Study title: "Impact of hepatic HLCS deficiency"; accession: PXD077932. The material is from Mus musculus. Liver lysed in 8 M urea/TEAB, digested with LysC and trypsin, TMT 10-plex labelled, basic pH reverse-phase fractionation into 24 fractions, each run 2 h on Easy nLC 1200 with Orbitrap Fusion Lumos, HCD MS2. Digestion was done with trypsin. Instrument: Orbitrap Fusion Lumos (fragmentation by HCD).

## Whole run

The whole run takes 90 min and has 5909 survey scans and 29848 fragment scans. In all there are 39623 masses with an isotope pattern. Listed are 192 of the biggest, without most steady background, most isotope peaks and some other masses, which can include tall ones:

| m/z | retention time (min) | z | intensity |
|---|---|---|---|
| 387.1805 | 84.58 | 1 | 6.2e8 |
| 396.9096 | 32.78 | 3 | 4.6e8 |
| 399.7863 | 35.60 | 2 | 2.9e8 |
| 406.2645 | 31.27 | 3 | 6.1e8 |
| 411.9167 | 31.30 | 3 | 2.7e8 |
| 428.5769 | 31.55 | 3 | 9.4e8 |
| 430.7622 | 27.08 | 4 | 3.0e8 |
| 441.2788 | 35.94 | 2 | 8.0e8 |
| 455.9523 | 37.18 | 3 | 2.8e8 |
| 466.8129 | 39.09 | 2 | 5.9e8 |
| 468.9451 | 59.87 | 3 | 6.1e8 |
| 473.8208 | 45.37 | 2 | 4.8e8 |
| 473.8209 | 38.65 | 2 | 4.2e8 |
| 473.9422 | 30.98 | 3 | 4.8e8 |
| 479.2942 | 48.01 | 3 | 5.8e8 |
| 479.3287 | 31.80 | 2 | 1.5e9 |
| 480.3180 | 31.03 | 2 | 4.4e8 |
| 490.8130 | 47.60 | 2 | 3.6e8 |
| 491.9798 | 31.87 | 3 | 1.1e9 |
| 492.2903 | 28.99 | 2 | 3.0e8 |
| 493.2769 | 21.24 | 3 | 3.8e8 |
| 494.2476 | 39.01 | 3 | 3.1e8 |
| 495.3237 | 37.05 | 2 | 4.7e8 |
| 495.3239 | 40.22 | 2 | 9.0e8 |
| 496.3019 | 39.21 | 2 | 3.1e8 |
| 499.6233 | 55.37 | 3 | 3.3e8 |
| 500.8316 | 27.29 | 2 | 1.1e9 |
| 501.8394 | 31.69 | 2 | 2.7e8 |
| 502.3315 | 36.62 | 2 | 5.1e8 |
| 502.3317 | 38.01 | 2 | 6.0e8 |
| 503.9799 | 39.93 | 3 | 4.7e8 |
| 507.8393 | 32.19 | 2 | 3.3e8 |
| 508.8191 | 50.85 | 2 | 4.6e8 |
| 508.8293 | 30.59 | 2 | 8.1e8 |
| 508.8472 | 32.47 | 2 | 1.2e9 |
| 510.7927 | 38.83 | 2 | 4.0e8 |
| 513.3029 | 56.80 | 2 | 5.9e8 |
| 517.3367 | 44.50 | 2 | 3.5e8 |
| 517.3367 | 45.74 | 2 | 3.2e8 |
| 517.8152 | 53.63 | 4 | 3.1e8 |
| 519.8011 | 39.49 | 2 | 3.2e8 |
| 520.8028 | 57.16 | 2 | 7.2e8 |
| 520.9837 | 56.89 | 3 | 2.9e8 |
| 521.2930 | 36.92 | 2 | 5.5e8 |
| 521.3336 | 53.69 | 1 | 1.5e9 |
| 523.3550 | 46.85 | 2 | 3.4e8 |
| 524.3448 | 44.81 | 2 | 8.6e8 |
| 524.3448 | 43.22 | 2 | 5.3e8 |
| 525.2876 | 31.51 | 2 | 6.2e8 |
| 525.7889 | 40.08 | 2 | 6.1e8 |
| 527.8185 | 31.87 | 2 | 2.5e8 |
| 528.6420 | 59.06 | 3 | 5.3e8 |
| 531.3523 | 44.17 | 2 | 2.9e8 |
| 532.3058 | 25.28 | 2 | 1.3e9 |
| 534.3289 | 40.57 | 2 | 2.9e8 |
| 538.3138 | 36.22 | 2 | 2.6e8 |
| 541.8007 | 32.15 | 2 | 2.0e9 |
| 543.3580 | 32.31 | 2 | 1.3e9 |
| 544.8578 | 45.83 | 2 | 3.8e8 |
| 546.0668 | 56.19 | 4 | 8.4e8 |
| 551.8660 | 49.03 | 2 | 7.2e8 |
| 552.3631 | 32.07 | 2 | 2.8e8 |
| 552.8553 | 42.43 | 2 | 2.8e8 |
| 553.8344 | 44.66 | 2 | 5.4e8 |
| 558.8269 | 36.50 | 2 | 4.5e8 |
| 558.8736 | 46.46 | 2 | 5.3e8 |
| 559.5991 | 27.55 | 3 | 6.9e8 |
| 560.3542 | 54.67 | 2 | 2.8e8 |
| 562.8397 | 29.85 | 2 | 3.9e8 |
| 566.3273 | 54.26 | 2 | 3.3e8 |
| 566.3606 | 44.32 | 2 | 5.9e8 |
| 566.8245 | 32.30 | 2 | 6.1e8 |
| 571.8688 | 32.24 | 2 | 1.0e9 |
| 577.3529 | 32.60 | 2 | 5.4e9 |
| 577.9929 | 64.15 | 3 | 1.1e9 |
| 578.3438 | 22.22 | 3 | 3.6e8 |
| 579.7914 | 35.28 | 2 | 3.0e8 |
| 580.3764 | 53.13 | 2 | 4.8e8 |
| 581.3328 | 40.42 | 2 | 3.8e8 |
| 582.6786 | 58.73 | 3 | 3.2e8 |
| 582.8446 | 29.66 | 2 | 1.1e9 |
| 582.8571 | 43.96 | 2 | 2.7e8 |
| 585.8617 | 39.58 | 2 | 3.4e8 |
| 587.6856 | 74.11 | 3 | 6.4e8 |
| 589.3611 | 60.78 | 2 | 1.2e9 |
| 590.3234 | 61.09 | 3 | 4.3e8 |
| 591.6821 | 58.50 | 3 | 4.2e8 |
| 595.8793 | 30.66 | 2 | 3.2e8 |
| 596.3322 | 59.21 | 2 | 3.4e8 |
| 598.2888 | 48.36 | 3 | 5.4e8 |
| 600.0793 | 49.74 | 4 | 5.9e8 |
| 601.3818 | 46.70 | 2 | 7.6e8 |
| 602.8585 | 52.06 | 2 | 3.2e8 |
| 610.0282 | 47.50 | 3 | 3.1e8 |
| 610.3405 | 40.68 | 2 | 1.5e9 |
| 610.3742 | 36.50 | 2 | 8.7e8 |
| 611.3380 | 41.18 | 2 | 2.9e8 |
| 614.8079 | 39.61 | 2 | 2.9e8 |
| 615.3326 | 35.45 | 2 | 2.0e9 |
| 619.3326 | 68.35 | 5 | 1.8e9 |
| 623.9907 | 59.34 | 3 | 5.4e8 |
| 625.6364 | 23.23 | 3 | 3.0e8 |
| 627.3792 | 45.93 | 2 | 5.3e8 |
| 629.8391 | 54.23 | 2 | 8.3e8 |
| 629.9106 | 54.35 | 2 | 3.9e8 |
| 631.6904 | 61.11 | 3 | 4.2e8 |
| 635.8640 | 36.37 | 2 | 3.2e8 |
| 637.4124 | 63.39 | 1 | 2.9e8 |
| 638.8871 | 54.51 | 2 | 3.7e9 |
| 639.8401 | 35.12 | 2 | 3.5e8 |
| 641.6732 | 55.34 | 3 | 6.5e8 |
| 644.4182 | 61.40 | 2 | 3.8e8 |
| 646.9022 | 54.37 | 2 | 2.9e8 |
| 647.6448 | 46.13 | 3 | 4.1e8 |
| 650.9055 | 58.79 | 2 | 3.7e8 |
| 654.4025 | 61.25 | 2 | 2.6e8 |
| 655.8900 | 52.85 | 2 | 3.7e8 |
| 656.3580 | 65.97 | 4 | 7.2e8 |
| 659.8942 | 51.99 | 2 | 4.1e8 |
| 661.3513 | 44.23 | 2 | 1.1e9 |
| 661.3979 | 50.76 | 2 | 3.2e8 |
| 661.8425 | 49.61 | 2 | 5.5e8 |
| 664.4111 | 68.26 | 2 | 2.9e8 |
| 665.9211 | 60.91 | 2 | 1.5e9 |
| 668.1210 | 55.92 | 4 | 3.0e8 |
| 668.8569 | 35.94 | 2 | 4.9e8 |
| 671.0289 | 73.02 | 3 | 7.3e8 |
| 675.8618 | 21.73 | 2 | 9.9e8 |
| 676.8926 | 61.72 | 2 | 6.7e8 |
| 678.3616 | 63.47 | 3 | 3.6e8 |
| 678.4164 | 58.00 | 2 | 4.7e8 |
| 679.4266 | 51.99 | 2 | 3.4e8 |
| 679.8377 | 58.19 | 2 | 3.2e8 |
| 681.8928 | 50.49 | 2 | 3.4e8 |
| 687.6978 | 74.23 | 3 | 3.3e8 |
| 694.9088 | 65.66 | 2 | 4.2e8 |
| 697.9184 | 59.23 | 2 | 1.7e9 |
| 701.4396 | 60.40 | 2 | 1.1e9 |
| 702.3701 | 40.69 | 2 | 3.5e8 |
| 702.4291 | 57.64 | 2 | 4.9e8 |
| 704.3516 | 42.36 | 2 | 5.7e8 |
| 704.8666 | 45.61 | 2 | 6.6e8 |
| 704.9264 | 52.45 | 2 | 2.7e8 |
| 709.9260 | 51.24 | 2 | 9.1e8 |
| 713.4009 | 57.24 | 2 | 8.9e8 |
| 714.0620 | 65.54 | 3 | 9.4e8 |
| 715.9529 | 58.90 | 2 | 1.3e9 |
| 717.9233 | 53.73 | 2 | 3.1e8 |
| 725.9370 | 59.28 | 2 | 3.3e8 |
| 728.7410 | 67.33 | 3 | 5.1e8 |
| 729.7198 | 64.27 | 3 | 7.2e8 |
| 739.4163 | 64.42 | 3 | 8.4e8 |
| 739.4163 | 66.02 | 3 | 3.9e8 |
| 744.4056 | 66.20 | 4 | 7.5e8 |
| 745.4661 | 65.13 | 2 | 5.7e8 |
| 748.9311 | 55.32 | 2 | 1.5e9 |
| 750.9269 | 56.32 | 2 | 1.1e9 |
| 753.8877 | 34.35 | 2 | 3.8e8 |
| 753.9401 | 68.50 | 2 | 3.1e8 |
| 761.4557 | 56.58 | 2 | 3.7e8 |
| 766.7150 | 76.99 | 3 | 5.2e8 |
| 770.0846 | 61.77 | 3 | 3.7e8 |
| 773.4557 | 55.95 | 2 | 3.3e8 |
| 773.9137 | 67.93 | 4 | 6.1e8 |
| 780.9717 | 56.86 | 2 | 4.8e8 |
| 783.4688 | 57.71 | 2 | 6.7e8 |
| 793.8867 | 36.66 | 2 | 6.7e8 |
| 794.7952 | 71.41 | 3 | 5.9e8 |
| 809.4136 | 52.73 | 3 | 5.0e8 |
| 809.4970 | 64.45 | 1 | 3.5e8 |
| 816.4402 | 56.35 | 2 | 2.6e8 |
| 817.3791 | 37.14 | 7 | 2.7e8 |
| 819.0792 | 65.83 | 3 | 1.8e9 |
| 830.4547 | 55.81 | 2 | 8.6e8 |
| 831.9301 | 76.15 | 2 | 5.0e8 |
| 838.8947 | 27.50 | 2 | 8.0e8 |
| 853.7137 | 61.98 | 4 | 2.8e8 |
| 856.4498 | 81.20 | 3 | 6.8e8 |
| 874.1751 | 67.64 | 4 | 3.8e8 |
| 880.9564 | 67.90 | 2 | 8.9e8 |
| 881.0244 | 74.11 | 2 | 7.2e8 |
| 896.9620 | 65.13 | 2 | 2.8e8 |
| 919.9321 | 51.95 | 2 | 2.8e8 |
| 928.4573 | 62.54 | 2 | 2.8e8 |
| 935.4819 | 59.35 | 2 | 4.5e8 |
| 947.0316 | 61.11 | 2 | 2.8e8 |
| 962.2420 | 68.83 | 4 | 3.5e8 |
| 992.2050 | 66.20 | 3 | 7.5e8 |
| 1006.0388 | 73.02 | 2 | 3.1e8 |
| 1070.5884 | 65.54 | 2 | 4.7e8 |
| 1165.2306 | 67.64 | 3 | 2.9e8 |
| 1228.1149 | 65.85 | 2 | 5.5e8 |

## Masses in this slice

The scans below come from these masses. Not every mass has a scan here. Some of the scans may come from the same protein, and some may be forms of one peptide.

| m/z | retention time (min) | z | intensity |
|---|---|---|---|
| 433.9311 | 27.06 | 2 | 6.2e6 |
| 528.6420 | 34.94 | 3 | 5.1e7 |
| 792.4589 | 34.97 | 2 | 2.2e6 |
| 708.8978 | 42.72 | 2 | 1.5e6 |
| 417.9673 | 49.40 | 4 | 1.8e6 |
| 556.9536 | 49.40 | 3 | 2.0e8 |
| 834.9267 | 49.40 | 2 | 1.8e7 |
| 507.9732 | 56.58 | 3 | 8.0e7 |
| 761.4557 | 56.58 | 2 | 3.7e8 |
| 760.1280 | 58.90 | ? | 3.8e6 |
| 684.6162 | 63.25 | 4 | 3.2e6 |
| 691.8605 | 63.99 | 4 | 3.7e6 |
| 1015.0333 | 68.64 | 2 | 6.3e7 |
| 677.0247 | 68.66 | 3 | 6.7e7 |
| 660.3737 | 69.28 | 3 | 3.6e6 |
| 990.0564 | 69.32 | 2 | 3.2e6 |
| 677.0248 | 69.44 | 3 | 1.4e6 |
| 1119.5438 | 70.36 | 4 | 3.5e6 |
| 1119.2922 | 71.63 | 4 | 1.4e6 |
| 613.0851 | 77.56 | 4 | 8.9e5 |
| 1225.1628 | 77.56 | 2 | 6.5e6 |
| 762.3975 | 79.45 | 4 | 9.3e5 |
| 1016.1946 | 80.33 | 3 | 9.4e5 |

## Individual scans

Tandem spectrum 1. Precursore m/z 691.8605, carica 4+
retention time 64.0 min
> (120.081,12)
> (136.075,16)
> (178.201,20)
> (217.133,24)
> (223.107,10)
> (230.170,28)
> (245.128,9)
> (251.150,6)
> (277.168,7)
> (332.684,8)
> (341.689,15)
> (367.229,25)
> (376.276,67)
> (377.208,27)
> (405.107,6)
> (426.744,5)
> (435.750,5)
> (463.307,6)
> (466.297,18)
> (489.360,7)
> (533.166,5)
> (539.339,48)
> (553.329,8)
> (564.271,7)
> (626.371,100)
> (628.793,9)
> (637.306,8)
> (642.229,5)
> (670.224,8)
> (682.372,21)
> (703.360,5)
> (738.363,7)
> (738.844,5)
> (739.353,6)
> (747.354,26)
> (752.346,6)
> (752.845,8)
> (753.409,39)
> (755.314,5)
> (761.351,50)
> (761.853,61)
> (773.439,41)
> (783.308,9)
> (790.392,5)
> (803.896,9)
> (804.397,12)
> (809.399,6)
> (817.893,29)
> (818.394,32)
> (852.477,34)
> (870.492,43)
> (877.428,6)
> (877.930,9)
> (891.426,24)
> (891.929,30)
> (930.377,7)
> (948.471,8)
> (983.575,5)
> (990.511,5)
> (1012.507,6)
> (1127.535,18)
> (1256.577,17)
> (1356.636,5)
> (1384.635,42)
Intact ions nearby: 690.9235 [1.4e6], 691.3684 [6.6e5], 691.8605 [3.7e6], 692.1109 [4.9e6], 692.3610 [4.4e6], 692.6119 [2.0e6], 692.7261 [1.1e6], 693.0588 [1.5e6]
What each peak is: 376.276: y1; 539.339: y2; 626.371: y3; 773.439: y4; 870.492: y5; 435.750: y5^2; 983.575: y6; 367.229: b1; 466.297: b2; 553.329: b3; 277.168: b3^2; 682.372: b4; 341.689: b4^2; 753.409: b5; 377.208: b5^2; 852.477: b6; 426.744: b6^2; 1012.507: b7; 1127.535: b8; 564.271: b8^2; 1256.577: b9; 628.793: b9^2; 1384.635: b10; 761.351: b11^2; 817.893: b12^2; 891.426: b13^2; 948.471: y13-17^2; 332.684: b4-18^2; 752.346: b11-18^2; 1356.636: a10; 217.133: internal PF-28; 245.128: internal PF; 251.150: internal HL; 405.107: internal C(+57.02)DE; 533.166: internal C(+57.02)DEQ; 120.081: Imm-F; 136.075: Imm-Y; 230.170: tag ion; 752.845: b11-18^2 iso1; 761.853: b11^2 iso1; 818.394: b12^2 iso1; 891.929: b13^2 iso1
Rank 1: (+229.16)-HVSEAVC(+57.02)DEQHLFLPFSYK(+229.16)
Match confidence: 99%
Protein: Apolipoprotein B-100 (Apob, E9Q414)

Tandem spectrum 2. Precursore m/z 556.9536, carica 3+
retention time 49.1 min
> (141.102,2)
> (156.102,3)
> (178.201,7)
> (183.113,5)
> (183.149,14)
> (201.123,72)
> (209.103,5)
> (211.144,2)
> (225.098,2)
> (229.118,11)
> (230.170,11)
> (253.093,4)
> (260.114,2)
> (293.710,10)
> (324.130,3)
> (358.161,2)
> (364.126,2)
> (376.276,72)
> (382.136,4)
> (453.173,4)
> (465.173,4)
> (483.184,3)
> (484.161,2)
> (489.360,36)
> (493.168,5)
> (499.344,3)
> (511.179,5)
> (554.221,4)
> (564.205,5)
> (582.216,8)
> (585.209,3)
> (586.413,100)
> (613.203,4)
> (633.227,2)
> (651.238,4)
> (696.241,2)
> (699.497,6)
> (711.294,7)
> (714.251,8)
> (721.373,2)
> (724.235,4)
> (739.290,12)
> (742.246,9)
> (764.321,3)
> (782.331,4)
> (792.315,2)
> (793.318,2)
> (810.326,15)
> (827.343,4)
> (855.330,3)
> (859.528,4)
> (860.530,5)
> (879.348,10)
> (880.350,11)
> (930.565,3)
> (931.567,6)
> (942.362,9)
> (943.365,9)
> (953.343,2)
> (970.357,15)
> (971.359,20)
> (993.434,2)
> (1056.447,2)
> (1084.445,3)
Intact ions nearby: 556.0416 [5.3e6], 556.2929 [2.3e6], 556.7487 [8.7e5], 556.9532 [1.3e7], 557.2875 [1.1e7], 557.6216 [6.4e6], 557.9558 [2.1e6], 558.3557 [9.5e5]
What each peak is: 376.276: y1; 489.360: y2; 586.413: y3; 293.710: y3^2; 699.497: y4; 859.528: y5; 930.565: y6; 229.118: b2; 358.161: b3; 739.290: b6; 810.326: b7; 970.357: b8; 792.315: b7-18; 201.123: a2; 711.294: a6; 782.331: a7; 942.362: a8; 183.149: internal IP-28; 209.103: internal HA; 211.144: internal IP; 225.098: internal DH-28; 253.093: internal DH; 324.130: internal DHA; 364.126: internal EDH-18; 382.136: internal EDH; 453.173: internal EDHA; 484.161: internal DHAC(+57.02); 511.179: internal EEDH; 230.170: tag ion; 943.365: a8 iso1
Rank 1: DLEEDHAC(+57.02)IPIK(+229.16)
Match confidence: 99%
Protein: Elongation factor 2 (Eef2, P58252)

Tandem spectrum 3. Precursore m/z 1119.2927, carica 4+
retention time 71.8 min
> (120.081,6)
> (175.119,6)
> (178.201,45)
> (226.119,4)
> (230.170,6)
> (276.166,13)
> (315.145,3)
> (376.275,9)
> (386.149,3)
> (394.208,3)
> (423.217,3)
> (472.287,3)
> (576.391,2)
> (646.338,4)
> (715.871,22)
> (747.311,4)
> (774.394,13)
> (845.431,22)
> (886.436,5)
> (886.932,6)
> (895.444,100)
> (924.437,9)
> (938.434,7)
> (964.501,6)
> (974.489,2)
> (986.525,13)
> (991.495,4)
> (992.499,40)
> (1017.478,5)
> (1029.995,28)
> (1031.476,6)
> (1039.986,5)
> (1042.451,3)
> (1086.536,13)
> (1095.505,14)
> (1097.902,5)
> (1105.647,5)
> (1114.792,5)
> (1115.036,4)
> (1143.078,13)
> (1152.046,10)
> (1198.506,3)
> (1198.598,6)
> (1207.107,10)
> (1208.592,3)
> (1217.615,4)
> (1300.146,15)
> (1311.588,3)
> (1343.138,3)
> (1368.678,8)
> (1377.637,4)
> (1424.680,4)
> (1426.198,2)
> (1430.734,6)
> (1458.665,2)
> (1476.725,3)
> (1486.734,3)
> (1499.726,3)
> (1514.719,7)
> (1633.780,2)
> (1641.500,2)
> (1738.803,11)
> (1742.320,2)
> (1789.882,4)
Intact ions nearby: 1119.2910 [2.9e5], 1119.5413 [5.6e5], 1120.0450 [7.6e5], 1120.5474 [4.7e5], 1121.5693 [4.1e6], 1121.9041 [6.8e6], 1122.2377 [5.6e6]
What each peak is: 175.119: y1; 276.166: y2; 986.525: y9; 1430.734: y13; 715.871: y13^2; 1789.882: y16; 895.444: y16^2; 1029.995: y19^2; 1086.536: y20^2; 1143.078: y21^2; 1207.107: y22^2; 1300.146: y23^2; 1368.678: y24^2; 1426.198: y25^2; 1499.726: y26^2; 646.338: b5; 774.394: b6; 845.431: b7; 992.499: b8; 1217.615: b10; 1377.637: b11; 1738.803: b14; 938.434: b15^2; 1031.476: b16^2; 1095.505: b17^2; 1152.046: b18^2; 1208.592: b19^2; 1343.138: b22^2; 886.436: y16-18^2; 886.932: y16-17^2; 1198.598: y22-17^2; 974.489: b8-18; 964.501: a8; 1114.792: precursor-18^4; 1115.036: precursor-17^4; 226.119: internal PQ; 315.145: internal WQ; 386.149: internal PQC(+57.02); 747.311: internal PQC(+57.02)VFD; 120.081: Imm-F; 230.170: tag ion
Rank 1: (+229.16)-SNTGGQAFPQC(+57.02)VFDHWQILPGDPFDNSSRPSQVVAETR
Match confidence: 99%
Protein: Elongation factor 2 (Eef2, P58252)

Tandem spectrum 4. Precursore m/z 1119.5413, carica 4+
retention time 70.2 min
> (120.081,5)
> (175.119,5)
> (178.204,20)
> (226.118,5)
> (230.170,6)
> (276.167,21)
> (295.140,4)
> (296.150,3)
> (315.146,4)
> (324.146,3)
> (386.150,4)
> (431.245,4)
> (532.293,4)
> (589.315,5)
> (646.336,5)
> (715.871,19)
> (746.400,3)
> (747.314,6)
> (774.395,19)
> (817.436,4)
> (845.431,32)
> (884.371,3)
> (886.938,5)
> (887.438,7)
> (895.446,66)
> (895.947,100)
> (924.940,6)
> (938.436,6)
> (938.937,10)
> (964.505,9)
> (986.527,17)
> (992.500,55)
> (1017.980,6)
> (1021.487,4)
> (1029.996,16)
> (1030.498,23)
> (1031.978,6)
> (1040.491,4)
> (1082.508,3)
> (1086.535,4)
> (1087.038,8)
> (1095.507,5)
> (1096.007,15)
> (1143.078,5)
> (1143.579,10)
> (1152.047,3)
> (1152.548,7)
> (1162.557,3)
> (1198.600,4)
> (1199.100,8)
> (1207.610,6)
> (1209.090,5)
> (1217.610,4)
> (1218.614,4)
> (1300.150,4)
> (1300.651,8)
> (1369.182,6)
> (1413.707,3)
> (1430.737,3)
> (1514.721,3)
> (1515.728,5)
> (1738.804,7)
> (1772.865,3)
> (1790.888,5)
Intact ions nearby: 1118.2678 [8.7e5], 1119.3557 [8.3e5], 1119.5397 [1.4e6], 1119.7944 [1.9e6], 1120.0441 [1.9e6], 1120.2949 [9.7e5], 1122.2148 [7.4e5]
What each peak is: 175.119: y1; 276.167: y2; 986.527: y9; 1430.737: y13; 715.871: y13^2; 895.446: y16^2; 1029.996: y19^2; 1086.535: y20^2; 1143.078: y21^2; 1300.150: y23^2; 431.245: b2; 532.293: b3; 589.315: b4; 646.336: b5; 774.395: b6; 845.431: b7; 992.500: b8; 1217.610: b10; 1738.804: b14; 938.436: b15^2; 1095.507: b17^2; 1152.047: b18^2; 1413.707: y13-17; 1772.865: y16-17; 886.938: y16-17^2; 1021.487: y19-17^2; 1198.600: y22-17^2; 746.400: a6; 817.436: a7; 964.505: a8; 226.118: internal PQ; 296.150: internal HW-28; 315.146: internal WQ; 324.146: internal HW; 386.150: internal PQC(+57.02); 747.314: internal PQC(+57.02)VFD; 120.081: Imm-F; 230.170: tag ion; 887.438: y16-17^2 iso1; 895.947: y16^2 iso1; 938.937: b15^2 iso1; 1030.498: y19^2 iso1; 1087.038: y20^2 iso1; 1096.007: b17^2 iso1; 1143.579: y21^2 iso1; 1152.548: b18^2 iso1; 1199.100: y22-17^2 iso1; 1218.614: b10 iso1; 1300.651: y23^2 iso1
Rank 1: (+229.16)-SNTGGQAFPQC(+57.02)VFDHWQILPGDPFDNSSRPSQVVAETR at M+1
Match confidence: 85%
Protein: Elongation factor 2 (Eef2, P58252)

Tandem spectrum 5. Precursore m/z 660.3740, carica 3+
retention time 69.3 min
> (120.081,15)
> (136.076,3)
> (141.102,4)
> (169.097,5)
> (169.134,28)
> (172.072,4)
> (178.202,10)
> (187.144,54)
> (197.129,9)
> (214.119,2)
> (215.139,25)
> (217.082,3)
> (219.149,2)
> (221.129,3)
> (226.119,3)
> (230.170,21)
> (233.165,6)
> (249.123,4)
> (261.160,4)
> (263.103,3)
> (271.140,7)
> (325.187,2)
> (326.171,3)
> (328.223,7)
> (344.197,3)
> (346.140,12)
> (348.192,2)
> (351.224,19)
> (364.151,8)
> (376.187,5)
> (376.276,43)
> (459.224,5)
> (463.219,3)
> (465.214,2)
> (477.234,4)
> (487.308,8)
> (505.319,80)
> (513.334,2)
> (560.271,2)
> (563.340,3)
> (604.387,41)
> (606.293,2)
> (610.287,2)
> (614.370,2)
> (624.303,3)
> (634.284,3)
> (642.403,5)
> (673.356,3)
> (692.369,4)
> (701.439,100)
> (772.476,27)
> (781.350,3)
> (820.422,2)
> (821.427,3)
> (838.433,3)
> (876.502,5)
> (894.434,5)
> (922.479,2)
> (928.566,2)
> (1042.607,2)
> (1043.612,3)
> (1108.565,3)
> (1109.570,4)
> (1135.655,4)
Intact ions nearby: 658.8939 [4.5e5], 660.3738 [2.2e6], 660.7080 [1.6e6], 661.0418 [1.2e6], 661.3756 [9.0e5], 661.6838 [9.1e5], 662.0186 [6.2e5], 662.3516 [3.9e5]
What each peak is: 376.276: y1; 505.319: y2; 604.387: y3; 701.439: y4; 351.224: y4^2; 772.476: y5; 928.566: y7; 1042.607: y8; 215.139: b2; 328.223: b3; 838.433: b7; 1108.565: b10; 487.308: y2-18; 197.129: b2-18; 673.356: b6-18; 820.422: b7-18; 187.144: a2; 141.102: internal AP-28; 169.097: internal AP; 172.072: internal NG; 214.119: internal VN; 217.082: internal DT; 221.129: internal TF-28; 233.165: internal LF-28; 249.123: internal TF; 261.160: internal LF; 263.103: internal FD; 271.140: internal VNG; 325.187: internal GVAP; 326.171: internal PVE; 346.140: internal FDT-18; 348.192: internal TFV; 364.151: internal FDT; 376.187: internal LFD; 463.219: internal DTFV; 477.234: internal LFDT; 120.081: Imm-F; 230.170: tag ion; 1043.612: y8 iso1; 1109.570: b10 iso1
Rank 1: TILFDTFVNGVAPVEK(+229.16)
Match confidence: 99%
Protein: Apolipoprotein B-100 (Apob, E9Q414)

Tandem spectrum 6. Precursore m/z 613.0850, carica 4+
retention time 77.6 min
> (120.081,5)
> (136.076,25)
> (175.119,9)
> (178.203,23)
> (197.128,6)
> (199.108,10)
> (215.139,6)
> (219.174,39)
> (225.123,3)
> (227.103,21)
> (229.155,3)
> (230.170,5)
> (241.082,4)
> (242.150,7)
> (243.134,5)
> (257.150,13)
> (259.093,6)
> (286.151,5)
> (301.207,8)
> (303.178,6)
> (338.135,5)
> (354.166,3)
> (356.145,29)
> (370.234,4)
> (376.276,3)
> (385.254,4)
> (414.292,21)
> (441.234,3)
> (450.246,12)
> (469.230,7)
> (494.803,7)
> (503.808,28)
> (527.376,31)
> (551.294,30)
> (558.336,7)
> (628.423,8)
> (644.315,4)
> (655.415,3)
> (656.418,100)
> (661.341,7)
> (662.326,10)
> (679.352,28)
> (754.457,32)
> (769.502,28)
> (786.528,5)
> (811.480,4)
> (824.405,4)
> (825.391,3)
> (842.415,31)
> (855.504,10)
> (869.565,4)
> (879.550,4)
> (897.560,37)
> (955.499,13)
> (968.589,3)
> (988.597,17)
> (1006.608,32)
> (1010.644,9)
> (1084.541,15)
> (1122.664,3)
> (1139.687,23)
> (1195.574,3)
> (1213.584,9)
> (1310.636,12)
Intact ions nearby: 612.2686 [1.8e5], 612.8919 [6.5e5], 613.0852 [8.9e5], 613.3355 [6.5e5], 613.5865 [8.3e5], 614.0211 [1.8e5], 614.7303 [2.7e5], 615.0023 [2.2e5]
What each peak is: 175.119: y1; 303.178: y2; 450.246: y3; 551.294: y4; 679.352: y5; 842.415: y6; 955.499: y7; 1084.541: y8; 1213.584: y9; 1310.636: y10; 301.207: b1; 414.292: b2; 527.376: b3; 656.418: b4; 769.502: b5; 897.560: b6; 1010.644: b7; 1139.687: b8; 286.151: y2-17; 661.341: y5-18; 662.326: y5-17; 824.405: y6-18; 825.391: y6-17; 1195.574: y9-18; 879.550: b6-18; 1122.664: b8-17; 628.423: a4; 869.565: a6; 199.108: internal EP-28; 215.139: internal LE-28; 225.123: internal LE-18; 227.103: internal EP; 241.082: internal EE-18; 242.150: internal LQ; 243.134: internal LE; 259.093: internal EE; 338.135: internal EPE-18; 356.145: internal EPE; 469.230: internal LEPE; 120.081: Imm-F; 136.076: Imm-Y; 230.170: tag ion
Rank 1: (+229.16)-ALLELQLEPEELYQTFQR
Match confidence: 50%
Other contenders: (+229.16)-ALLELQLEPEEIYQTFQR (confidence 50%)
Protein: Elongation factor 2 (Eef2, P58252)

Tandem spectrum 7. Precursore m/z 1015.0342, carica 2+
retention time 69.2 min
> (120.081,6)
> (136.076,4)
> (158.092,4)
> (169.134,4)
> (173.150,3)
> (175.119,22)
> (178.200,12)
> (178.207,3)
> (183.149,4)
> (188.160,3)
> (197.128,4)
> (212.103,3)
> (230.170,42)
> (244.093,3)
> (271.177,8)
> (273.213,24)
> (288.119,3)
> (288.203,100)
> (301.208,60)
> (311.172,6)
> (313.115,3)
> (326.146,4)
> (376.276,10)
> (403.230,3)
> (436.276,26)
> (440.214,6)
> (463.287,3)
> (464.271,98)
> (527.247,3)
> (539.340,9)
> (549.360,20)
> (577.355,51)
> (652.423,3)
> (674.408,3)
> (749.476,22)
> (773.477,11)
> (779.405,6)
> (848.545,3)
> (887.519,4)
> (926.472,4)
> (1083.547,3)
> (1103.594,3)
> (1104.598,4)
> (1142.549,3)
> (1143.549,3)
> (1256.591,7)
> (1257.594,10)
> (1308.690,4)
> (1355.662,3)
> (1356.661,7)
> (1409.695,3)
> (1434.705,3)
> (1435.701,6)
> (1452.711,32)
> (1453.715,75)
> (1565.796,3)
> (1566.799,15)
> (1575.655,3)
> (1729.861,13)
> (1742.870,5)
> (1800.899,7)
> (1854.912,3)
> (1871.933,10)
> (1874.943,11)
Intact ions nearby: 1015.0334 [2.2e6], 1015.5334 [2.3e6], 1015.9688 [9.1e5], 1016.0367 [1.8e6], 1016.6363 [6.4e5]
What each peak is: 175.119: y1; 288.203: y2; 403.230: y3; 779.405: y7; 926.472: y8; 1142.549: y10; 1256.591: y11; 1355.662: y12; 1452.711: y13; 1565.796: y14; 301.208: b1; 464.271: b2; 577.355: b3; 674.408: b4; 773.477: b5; 887.519: b6; 1103.594: b8; 158.092: y1-17; 271.177: y2-17; 1434.705: y13-18; 273.213: a1; 436.276: a2; 549.360: a3; 169.134: internal PV-28; 197.128: internal PV; 244.093: internal NE; 288.119: internal TAD; 311.172: internal PVN; 440.214: internal PVNE; 527.247: internal PVNES; 120.081: Imm-F; 136.076: Imm-Y; 230.170: tag ion; 1104.598: b8 iso1; 1143.549: y10 iso1; 1257.594: y11 iso1
Rank 1: (+229.16)-AYLPVNESFGFTADLR
Match confidence: 99%
Protein: Elongation factor 2 (Eef2, P58252)

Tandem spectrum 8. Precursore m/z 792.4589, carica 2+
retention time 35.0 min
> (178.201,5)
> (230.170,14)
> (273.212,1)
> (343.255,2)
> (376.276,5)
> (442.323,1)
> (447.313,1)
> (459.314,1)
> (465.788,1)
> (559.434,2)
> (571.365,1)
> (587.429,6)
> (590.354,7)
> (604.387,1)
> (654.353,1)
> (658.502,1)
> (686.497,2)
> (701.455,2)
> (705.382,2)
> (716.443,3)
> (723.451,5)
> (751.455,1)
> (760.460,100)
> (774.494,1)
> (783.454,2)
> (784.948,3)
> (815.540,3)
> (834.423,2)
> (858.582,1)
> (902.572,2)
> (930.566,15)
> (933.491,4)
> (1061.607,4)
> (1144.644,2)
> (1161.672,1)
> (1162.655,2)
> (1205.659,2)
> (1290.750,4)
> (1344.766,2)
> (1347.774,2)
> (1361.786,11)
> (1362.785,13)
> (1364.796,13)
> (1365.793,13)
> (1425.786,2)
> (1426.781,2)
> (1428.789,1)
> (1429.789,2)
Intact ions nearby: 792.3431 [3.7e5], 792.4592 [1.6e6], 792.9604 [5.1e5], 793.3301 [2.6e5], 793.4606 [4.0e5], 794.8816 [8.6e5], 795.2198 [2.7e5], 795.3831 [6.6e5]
What each peak is: 376.276: y1; 654.353: y3; 587.429: b1; 686.497: b2; 815.540: b3; 930.566: b4; 465.788: b4^2; 1061.607: b5; 459.314: y2-64; 590.354: y3-64; 705.382: y4-64; 834.423: y5-64; 933.491: y6-64; 1144.644: b6-64; 559.434: a1; 658.502: a2; 902.572: a4; 760.460: precursor-64^2; 783.454: precursor-18^2; 230.170: tag ion
Rank 1: (+229.16)-K(+229.16)VEDMM(+15.99)K(+229.16)
Match confidence: 90%
Other contenders: (+229.16)-K(+229.16)VEDM(+15.99)MK(+229.16) (confidence 5%)
Protein: Elongation factor 2 (Eef2, P58252)

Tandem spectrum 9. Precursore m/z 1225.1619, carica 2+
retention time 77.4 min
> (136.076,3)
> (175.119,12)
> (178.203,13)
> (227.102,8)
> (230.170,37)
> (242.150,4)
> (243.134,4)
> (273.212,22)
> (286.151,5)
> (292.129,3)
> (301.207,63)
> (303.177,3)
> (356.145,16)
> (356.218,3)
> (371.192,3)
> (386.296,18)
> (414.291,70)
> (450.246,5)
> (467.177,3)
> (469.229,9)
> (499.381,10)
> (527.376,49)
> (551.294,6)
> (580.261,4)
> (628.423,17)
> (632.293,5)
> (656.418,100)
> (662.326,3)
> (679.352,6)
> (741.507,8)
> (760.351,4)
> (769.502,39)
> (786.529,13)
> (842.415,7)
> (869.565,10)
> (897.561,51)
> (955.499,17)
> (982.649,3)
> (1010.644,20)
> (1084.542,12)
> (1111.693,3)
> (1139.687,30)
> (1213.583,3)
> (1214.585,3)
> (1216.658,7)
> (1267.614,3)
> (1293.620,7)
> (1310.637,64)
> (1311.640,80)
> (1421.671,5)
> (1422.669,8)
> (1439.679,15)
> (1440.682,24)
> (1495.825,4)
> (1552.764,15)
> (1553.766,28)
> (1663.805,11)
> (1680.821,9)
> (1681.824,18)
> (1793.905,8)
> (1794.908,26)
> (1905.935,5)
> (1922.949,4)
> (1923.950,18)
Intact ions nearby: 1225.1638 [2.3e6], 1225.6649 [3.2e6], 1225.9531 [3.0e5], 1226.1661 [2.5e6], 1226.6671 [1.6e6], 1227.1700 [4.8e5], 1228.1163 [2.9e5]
What each peak is: 175.119: y1; 303.177: y2; 450.246: y3; 551.294: y4; 679.352: y5; 842.415: y6; 955.499: y7; 1084.542: y8; 1213.583: y9; 1310.637: y10; 1439.679: y11; 1552.764: y12; 1680.821: y13; 1793.905: y14; 1922.949: y15; 301.207: b1; 414.291: b2; 527.376: b3; 656.418: b4; 769.502: b5; 897.561: b6; 1010.644: b7; 1139.687: b8; 286.151: y2-17; 662.326: y5-17; 1293.620: y10-17; 1421.671: y11-18; 1663.805: y13-17; 1905.935: y15-17; 273.212: a1; 386.296: a2; 499.381: a3; 628.423: a4; 741.507: a5; 869.565: a6; 982.649: a7; 1111.693: a8; 1216.658: precursor-17^2; 227.102: internal EP; 242.150: internal LQ; 243.134: internal LE; 292.129: internal YQ; 356.145: internal EPE; 356.218: internal LLE; 371.192: internal ELQ; 469.229: internal LEPE; 632.293: internal PEELY; 760.351: internal PEELYQ; 136.076: Imm-Y; 230.170: tag ion; 1214.585: y9 iso1; 1311.640: y10 iso1; 1422.669: y11-18 iso1; 1440.682: y11 iso1
Rank 1: (+229.16)-ALLELQLEPEELYQTFQR
Match confidence: 50%
Other contenders: (+229.16)-ALLELQLEPEEIYQTFQR (confidence 50%)
Protein: Elongation factor 2 (Eef2, P58252)

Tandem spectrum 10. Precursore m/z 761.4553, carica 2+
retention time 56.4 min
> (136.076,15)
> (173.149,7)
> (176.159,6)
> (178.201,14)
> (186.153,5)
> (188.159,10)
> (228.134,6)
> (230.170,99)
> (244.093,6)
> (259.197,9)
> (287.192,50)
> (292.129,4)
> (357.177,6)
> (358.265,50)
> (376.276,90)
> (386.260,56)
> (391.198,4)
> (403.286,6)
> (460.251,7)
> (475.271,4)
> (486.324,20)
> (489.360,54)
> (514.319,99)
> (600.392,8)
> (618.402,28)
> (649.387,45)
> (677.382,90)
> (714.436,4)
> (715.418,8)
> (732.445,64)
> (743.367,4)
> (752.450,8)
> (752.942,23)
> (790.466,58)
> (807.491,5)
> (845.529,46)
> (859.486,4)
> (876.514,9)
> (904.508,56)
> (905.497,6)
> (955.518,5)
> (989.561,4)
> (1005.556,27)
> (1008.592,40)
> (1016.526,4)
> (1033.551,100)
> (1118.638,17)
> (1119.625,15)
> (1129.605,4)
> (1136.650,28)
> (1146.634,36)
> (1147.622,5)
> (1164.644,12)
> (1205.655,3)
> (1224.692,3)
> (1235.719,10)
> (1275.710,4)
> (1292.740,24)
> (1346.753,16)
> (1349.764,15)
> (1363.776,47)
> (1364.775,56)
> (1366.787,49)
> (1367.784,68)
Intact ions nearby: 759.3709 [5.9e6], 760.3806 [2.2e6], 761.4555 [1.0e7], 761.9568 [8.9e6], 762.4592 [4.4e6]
What each peak is: 376.276: y1; 489.360: y2; 618.402: y3; 732.445: y4; 845.529: y5; 1008.592: y6; 1136.650: y7; 1235.719: y8; 287.192: b1; 386.260: b2; 514.319: b3; 677.382: b4; 790.466: b5; 904.508: b6; 1033.551: b7; 1146.634: b8; 600.392: y3-18; 714.436: y4-18; 715.418: y4-17; 1118.638: y7-18; 1119.625: y7-17; 1016.526: b7-17; 1129.605: b8-17; 259.197: a1; 358.265: a2; 486.324: a3; 649.387: a4; 876.514: a6; 1005.556: a7; 752.450: precursor-18^2; 752.942: precursor-17^2; 228.134: internal VQ; 244.093: internal NE; 292.129: internal QY; 357.177: internal LNE; 391.198: internal VQY; 136.076: Imm-Y; 230.170: tag ion
Rank 1: (+229.16)-GVQYLNEIK(+229.16)
Match confidence: 99%
Protein: Elongation factor 2 (Eef2, P58252)

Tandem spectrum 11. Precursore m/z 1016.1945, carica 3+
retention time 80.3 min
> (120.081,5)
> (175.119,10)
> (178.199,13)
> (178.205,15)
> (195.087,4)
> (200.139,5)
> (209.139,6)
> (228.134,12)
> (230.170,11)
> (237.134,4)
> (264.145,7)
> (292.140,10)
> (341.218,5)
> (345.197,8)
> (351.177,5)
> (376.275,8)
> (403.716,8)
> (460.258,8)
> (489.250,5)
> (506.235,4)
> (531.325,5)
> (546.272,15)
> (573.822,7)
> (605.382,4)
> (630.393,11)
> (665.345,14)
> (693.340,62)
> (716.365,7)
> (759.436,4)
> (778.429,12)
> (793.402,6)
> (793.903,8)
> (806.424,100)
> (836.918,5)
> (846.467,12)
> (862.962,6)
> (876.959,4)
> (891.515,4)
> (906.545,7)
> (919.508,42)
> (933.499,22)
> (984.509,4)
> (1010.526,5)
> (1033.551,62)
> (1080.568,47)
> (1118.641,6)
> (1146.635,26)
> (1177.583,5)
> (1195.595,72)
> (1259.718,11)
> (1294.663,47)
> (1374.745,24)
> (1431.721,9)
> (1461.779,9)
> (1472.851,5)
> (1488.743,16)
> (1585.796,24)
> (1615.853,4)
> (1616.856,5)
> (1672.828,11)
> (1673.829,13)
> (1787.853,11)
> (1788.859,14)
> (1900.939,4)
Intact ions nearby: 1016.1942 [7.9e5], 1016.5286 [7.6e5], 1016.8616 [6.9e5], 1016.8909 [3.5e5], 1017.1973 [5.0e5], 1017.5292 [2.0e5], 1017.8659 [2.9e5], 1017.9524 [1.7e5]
What each peak is: 175.119: y1; 531.325: y5; 630.393: y6; 759.436: y7; 846.467: y8; 933.499: y9; 1080.568: y10; 1195.595: y11; 1294.663: y12; 1431.721: y13; 716.365: y13^2; 1488.743: y14; 1585.796: y15; 793.402: y15^2; 1672.828: y16; 836.918: y16^2; 1787.853: y17; 1900.939: y18; 345.197: b1; 489.250: b3; 546.272: b4; 693.340: b5; 806.424: b6; 919.508: b7; 1033.551: b8; 1146.635: b9; 1259.718: b10; 1374.745: b11; 1461.779: b12; 1615.853: b14; 876.959: b15^2; 1177.583: y11-18; 665.345: a5; 778.429: a6; 891.515: a7; 1118.641: a9; 1010.526: precursor-17^3; 195.087: internal GH; 200.139: internal IN-28; 209.139: internal HV-28; 228.134: internal IN; 237.134: internal HV; 292.140: internal PGH; 341.218: internal LIN; 506.235: internal PGHVD; 120.081: Imm-F; 230.170: tag ion; 793.903: y15^2 iso1; 1616.856: b14 iso1; 1673.829: y16 iso1; 1788.859: y17 iso1
Rank 1: (+229.16)-DGSGFLINLIDSPGHVDFSSEVTAALR
Match confidence: 99%
Protein: Elongation factor 2 (Eef2, P58252)

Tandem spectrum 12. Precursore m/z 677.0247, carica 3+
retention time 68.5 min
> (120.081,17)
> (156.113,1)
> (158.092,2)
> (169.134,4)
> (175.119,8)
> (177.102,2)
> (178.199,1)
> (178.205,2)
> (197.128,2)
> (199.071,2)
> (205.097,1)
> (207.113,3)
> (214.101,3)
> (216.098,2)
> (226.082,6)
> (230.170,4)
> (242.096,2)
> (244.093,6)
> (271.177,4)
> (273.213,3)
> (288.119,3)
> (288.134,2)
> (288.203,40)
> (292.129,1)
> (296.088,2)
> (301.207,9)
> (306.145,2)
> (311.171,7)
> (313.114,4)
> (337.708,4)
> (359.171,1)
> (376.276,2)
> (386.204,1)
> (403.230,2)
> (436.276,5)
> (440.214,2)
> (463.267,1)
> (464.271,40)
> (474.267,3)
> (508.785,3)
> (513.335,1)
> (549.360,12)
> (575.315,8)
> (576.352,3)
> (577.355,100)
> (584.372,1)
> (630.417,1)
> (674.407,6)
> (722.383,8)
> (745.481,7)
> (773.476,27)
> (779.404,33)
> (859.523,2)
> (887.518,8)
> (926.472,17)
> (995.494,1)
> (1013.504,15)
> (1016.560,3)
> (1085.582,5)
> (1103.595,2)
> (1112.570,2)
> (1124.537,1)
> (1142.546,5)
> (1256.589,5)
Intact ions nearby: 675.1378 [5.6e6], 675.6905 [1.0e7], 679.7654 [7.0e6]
Same neutral mass as scan 7, at another charge. Recurring here: scan 7's b8, y1, y2, y3, y7, y8, y10 and y11.
What each peak is: 175.119: y1; 288.203: y2; 403.230: y3; 474.267: y4; 575.315: y5; 722.383: y6; 779.404: y7; 926.472: y8; 1013.504: y9; 1142.546: y10; 1256.589: y11; 301.207: b1; 464.271: b2; 577.355: b3; 674.407: b4; 773.476: b5; 887.518: b6; 1016.560: b7; 1103.595: b8; 158.092: y1-17; 271.177: y2-17; 386.204: y3-17; 995.494: y9-18; 1124.537: y10-18; 1085.582: b8-18; 273.213: a1; 436.276: a2; 549.360: a3; 745.481: a5; 859.523: a6; 169.134: internal PV-28; 177.102: internal FG-28; 197.128: internal PV; 205.097: internal FG; 216.098: internal NE-28; 226.082: internal NE-18; 244.093: internal NE; 288.119: internal TAD; 288.134: internal GFT-18; 292.129: internal SFG; 306.145: internal GFT; 311.171: internal PVN; 440.214: internal PVNE; 120.081: Imm-F; 230.170: tag ion
Rank 1: (+229.16)-AYLPVNESFGFTADLR
Match confidence: 99%
Protein: Elongation factor 2 (Eef2, P58252)

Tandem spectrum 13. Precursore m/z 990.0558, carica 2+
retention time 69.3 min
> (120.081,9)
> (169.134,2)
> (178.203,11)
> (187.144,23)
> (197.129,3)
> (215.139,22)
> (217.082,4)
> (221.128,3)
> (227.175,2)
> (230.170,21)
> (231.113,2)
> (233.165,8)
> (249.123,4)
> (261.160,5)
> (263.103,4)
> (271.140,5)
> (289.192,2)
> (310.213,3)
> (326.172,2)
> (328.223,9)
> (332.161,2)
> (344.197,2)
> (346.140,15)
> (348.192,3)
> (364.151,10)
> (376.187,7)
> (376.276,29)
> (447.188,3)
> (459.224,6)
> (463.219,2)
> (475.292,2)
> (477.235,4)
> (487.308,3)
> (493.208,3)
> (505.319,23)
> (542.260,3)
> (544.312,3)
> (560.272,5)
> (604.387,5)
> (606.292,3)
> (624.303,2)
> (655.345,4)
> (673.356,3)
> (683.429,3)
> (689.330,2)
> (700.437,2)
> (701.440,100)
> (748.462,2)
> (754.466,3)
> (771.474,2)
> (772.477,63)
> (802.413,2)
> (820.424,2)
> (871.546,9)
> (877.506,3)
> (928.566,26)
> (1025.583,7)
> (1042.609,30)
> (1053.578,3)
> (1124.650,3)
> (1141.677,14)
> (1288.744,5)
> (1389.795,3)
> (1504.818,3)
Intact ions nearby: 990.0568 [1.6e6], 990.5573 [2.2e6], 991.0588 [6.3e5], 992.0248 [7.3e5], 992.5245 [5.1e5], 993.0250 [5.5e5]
Same neutral mass as scan 5, in a different charge state and at about the same time. Recurring here: that scan's b3, y1, y2, y3, y4, y5, y7 and y8.
What each peak is: 376.276: y1; 505.319: y2; 604.387: y3; 701.440: y4; 772.477: y5; 871.546: y6; 928.566: y7; 1042.609: y8; 1141.677: y9; 1288.744: y10; 1389.795: y11; 1504.818: y12; 215.139: b2; 328.223: b3; 475.292: b4; 487.308: y2-18; 683.429: y4-18; 754.466: y5-18; 1025.583: y8-17; 1124.650: y9-17; 197.129: b2-18; 310.213: b3-18; 673.356: b6-18; 820.424: b7-18; 187.144: a2; 217.082: internal DT; 221.128: internal TF-28; 227.175: internal IL; 231.113: internal TF-18; 233.165: internal LF-28; 249.123: internal TF; 261.160: internal LF; 263.103: internal FD; 271.140: internal VNG; 326.172: internal PVE; 346.140: internal FDT-18; 348.192: internal TFV; 364.151: internal FDT; 376.187: internal LFD; 463.219: internal DTFV; 477.235: internal LFDT; 120.081: Imm-F; 230.170: tag ion
Rank 1: TILFDTFVNGVAPVEK(+229.16)
Match confidence: 99%
Protein: Apolipoprotein B-100 (Apob, E9Q414)

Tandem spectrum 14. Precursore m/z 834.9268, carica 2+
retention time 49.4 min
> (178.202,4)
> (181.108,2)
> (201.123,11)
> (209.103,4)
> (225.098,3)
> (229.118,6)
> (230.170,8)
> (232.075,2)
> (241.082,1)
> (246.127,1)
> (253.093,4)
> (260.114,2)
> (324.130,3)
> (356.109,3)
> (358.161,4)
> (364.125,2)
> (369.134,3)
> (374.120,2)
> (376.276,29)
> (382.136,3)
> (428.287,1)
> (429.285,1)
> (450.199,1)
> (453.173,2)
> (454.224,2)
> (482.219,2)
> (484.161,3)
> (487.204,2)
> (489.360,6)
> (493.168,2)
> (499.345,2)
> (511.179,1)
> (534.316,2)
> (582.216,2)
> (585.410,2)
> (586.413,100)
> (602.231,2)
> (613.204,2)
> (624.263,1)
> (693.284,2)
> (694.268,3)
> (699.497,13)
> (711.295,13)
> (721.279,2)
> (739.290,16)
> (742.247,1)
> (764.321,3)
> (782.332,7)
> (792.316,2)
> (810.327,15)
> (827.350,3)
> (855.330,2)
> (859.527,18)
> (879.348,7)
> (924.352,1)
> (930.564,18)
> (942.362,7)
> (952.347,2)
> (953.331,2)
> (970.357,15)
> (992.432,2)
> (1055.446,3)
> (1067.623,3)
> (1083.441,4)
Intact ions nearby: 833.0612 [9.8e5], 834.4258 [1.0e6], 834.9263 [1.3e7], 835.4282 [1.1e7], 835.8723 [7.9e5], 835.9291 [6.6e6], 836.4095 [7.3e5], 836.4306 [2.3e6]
The same neutral mass as scan 2, in a different charge state and at about the same time. The peaks in common include scan 2's b7, b8, y1, y2, y3, y4, y5 and y6.
What each peak is: 376.276: y1; 489.360: y2; 586.413: y3; 699.497: y4; 859.527: y5; 930.564: y6; 1067.623: y7; 534.316: y7^2; 229.118: b2; 358.161: b3; 487.204: b4; 602.231: b5; 739.290: b6; 810.327: b7; 970.357: b8; 1083.441: b9; 721.279: b6-18; 792.316: b7-18; 952.347: b8-18; 201.123: a2; 711.295: a6; 782.332: a7; 942.362: a8; 1055.446: a9; 181.108: internal HA-28; 209.103: internal HA; 225.098: internal DH-28; 232.075: internal AC(+57.02); 253.093: internal DH; 324.130: internal DHA; 356.109: internal EED-18; 364.125: internal EDH-18; 369.134: internal HAC(+57.02); 374.120: internal EED; 382.136: internal EDH; 453.173: internal EDHA; 482.219: internal HAC(+57.02)I; 484.161: internal DHAC(+57.02); 511.179: internal EEDH; 230.170: tag ion
Rank 1: DLEEDHAC(+57.02)IPIK(+229.16)
Match confidence: 99%
Protein: Elongation factor 2 (Eef2, P58252)

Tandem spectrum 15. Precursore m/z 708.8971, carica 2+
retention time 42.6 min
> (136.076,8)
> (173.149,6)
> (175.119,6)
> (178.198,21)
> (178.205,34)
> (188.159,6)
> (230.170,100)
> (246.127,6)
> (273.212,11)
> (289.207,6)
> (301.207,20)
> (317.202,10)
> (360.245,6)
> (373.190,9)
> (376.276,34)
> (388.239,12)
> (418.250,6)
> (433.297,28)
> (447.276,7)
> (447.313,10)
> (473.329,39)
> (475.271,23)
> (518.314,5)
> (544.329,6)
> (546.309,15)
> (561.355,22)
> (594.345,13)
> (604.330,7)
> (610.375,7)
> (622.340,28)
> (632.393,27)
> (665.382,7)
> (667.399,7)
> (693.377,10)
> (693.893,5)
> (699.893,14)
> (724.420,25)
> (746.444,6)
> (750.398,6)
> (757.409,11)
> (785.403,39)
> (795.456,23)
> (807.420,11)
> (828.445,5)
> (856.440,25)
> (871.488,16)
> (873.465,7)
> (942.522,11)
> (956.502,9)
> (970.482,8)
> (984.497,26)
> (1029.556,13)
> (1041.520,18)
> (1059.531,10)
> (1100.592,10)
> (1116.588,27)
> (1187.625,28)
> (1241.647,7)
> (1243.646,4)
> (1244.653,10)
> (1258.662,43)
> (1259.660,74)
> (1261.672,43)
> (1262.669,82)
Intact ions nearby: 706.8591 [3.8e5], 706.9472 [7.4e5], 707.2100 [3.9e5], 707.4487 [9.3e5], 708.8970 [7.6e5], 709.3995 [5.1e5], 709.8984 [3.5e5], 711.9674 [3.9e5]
What each peak is: 376.276: y1; 433.297: y2; 561.355: y3; 632.393: y4; 795.456: y5; 942.522: y6; 1029.556: y7; 1116.588: y8; 301.207: b1; 388.239: b2; 475.271: b3; 622.340: b4; 785.403: b5; 856.440: b6; 984.497: b7; 1041.520: b8; 544.329: y3-17; 604.330: b4-18; 273.212: a1; 360.245: a2; 447.276: a3; 594.345: a4; 757.409: a5; 828.445: a6; 956.502: a7; 699.893: precursor-18^2; 136.076: Imm-Y; 230.170: tag ion
Rank 1: (+229.16)-ASSFYAQGK(+229.16)
Match confidence: 99%
Protein: Apolipoprotein B-100 (Apob, E9Q414)

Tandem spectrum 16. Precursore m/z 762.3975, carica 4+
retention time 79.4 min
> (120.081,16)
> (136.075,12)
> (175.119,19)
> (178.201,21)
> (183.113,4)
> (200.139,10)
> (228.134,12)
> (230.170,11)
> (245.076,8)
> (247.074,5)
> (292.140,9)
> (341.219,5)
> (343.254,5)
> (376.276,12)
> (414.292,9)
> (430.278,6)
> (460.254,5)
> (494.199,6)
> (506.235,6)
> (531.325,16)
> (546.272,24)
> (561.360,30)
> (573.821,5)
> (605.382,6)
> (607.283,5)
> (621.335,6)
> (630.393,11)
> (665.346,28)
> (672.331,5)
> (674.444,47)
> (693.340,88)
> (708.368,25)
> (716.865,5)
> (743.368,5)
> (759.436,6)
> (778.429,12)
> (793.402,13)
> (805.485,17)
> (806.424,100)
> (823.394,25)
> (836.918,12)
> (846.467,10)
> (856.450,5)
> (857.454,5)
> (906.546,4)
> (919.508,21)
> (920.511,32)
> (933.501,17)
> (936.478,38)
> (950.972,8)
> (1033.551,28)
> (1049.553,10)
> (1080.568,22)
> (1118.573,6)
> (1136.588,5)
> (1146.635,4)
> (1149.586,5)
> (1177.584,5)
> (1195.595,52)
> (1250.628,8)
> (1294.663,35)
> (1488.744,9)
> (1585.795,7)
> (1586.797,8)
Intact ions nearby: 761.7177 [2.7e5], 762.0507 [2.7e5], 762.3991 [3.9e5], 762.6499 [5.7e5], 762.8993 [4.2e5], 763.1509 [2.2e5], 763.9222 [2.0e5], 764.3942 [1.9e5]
Same neutral mass as scan 11, at another charge. Recurring here: scan 11's y9, y10, y11, y12, y14, y15, y15^2 and y16^2.
What each peak is: 175.119: y1; 430.278: y4; 531.325: y5; 630.393: y6; 759.436: y7; 846.467: y8; 933.501: y9; 1080.568: y10; 1195.595: y11; 1294.663: y12; 1488.744: y14; 1585.795: y15; 793.402: y15^2; 836.918: y16^2; 950.972: y18^2; 546.272: b4; 693.340: b5; 806.424: b6; 919.508: b7; 1033.551: b8; 1146.635: b9; 1177.584: y11-18; 665.346: a5; 778.429: a6; 200.139: internal IN-28; 228.134: internal IN; 292.140: internal PGH; 341.219: internal LIN; 506.235: internal PGHVD; 120.081: Imm-F; 230.170: tag ion; 1586.797: y15 iso1
Rank 1: (+229.16)-DGSGFLINLIDSPGHVDFSSEVTAALR
Match confidence: 99%
Protein: Elongation factor 2 (Eef2, P58252)

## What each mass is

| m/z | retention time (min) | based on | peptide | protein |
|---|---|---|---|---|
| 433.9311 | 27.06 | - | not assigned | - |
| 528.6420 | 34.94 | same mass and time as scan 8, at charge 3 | (+229.16)-K(+229.16)VEDMM(+15.99)K(+229.16) (site uncertain) | Eef2 |
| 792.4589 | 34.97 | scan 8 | (+229.16)-K(+229.16)VEDMM(+15.99)K(+229.16) (site uncertain) | Eef2 |
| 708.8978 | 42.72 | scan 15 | (+229.16)-ASSFYAQGK(+229.16) | Apob |
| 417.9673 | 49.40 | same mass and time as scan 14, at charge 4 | DLEEDHAC(+57.02)IPIK(+229.16) | Eef2 |
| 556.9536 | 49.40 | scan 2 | DLEEDHAC(+57.02)IPIK(+229.16) | Eef2 |
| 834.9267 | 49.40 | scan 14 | DLEEDHAC(+57.02)IPIK(+229.16) | Eef2 |
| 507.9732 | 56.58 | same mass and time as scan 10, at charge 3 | (+229.16)-GVQYLNEIK(+229.16) | Eef2 |
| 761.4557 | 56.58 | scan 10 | (+229.16)-GVQYLNEIK(+229.16) | Eef2 |
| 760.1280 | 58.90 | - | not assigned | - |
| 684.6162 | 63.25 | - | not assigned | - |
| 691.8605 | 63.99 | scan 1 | (+229.16)-HVSEAVC(+57.02)DEQHLFLPFSYK(+229.16) | Apob |
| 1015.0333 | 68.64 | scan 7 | (+229.16)-AYLPVNESFGFTADLR | Eef2 |
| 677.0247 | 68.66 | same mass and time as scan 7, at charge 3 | (+229.16)-AYLPVNESFGFTADLR | Eef2 |
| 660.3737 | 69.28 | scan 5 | TILFDTFVNGVAPVEK(+229.16) | Apob |
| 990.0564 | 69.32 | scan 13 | TILFDTFVNGVAPVEK(+229.16) | Apob |
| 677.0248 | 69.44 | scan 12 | (+229.16)-AYLPVNESFGFTADLR | Eef2 |
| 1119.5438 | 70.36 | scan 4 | (+229.16)-SNTGGQAFPQC(+57.02)VFDHWQILPGDPFDNSSRPSQVVAETR at M+1 | Eef2 |
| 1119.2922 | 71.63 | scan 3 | (+229.16)-SNTGGQAFPQC(+57.02)VFDHWQILPGDPFDNSSRPSQVVAETR | Eef2 |
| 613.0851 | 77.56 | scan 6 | (+229.16)-ALLELQLEPEELYQTFQR (I or L uncertain) | Eef2 |
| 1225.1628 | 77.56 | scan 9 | (+229.16)-ALLELQLEPEELYQTFQR (I or L uncertain) | Eef2 |
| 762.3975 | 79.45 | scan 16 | (+229.16)-DGSGFLINLIDSPGHVDFSSEVTAALR | Eef2 |
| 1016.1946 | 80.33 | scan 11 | (+229.16)-DGSGFLINLIDSPGHVDFSSEVTAALR | Eef2 |

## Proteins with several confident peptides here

- Scans 1, 5, 13 and 15: 3 peptides of Apolipoprotein B-100 (Apob, E9Q414). These scans cover residues 255-273, 542-557 and 1492-1500 of its 4505 residues.
- Scans 2, 3, 4, 6, 7, 8, 9, 10, 11, 12, 14 and 16: 7 peptides of Elongation factor 2 (Eef2, P58252). These scans cover residues 94-120, 163-180, 252-258, 560-571, 668-676 and 786-839 of its 858 residues.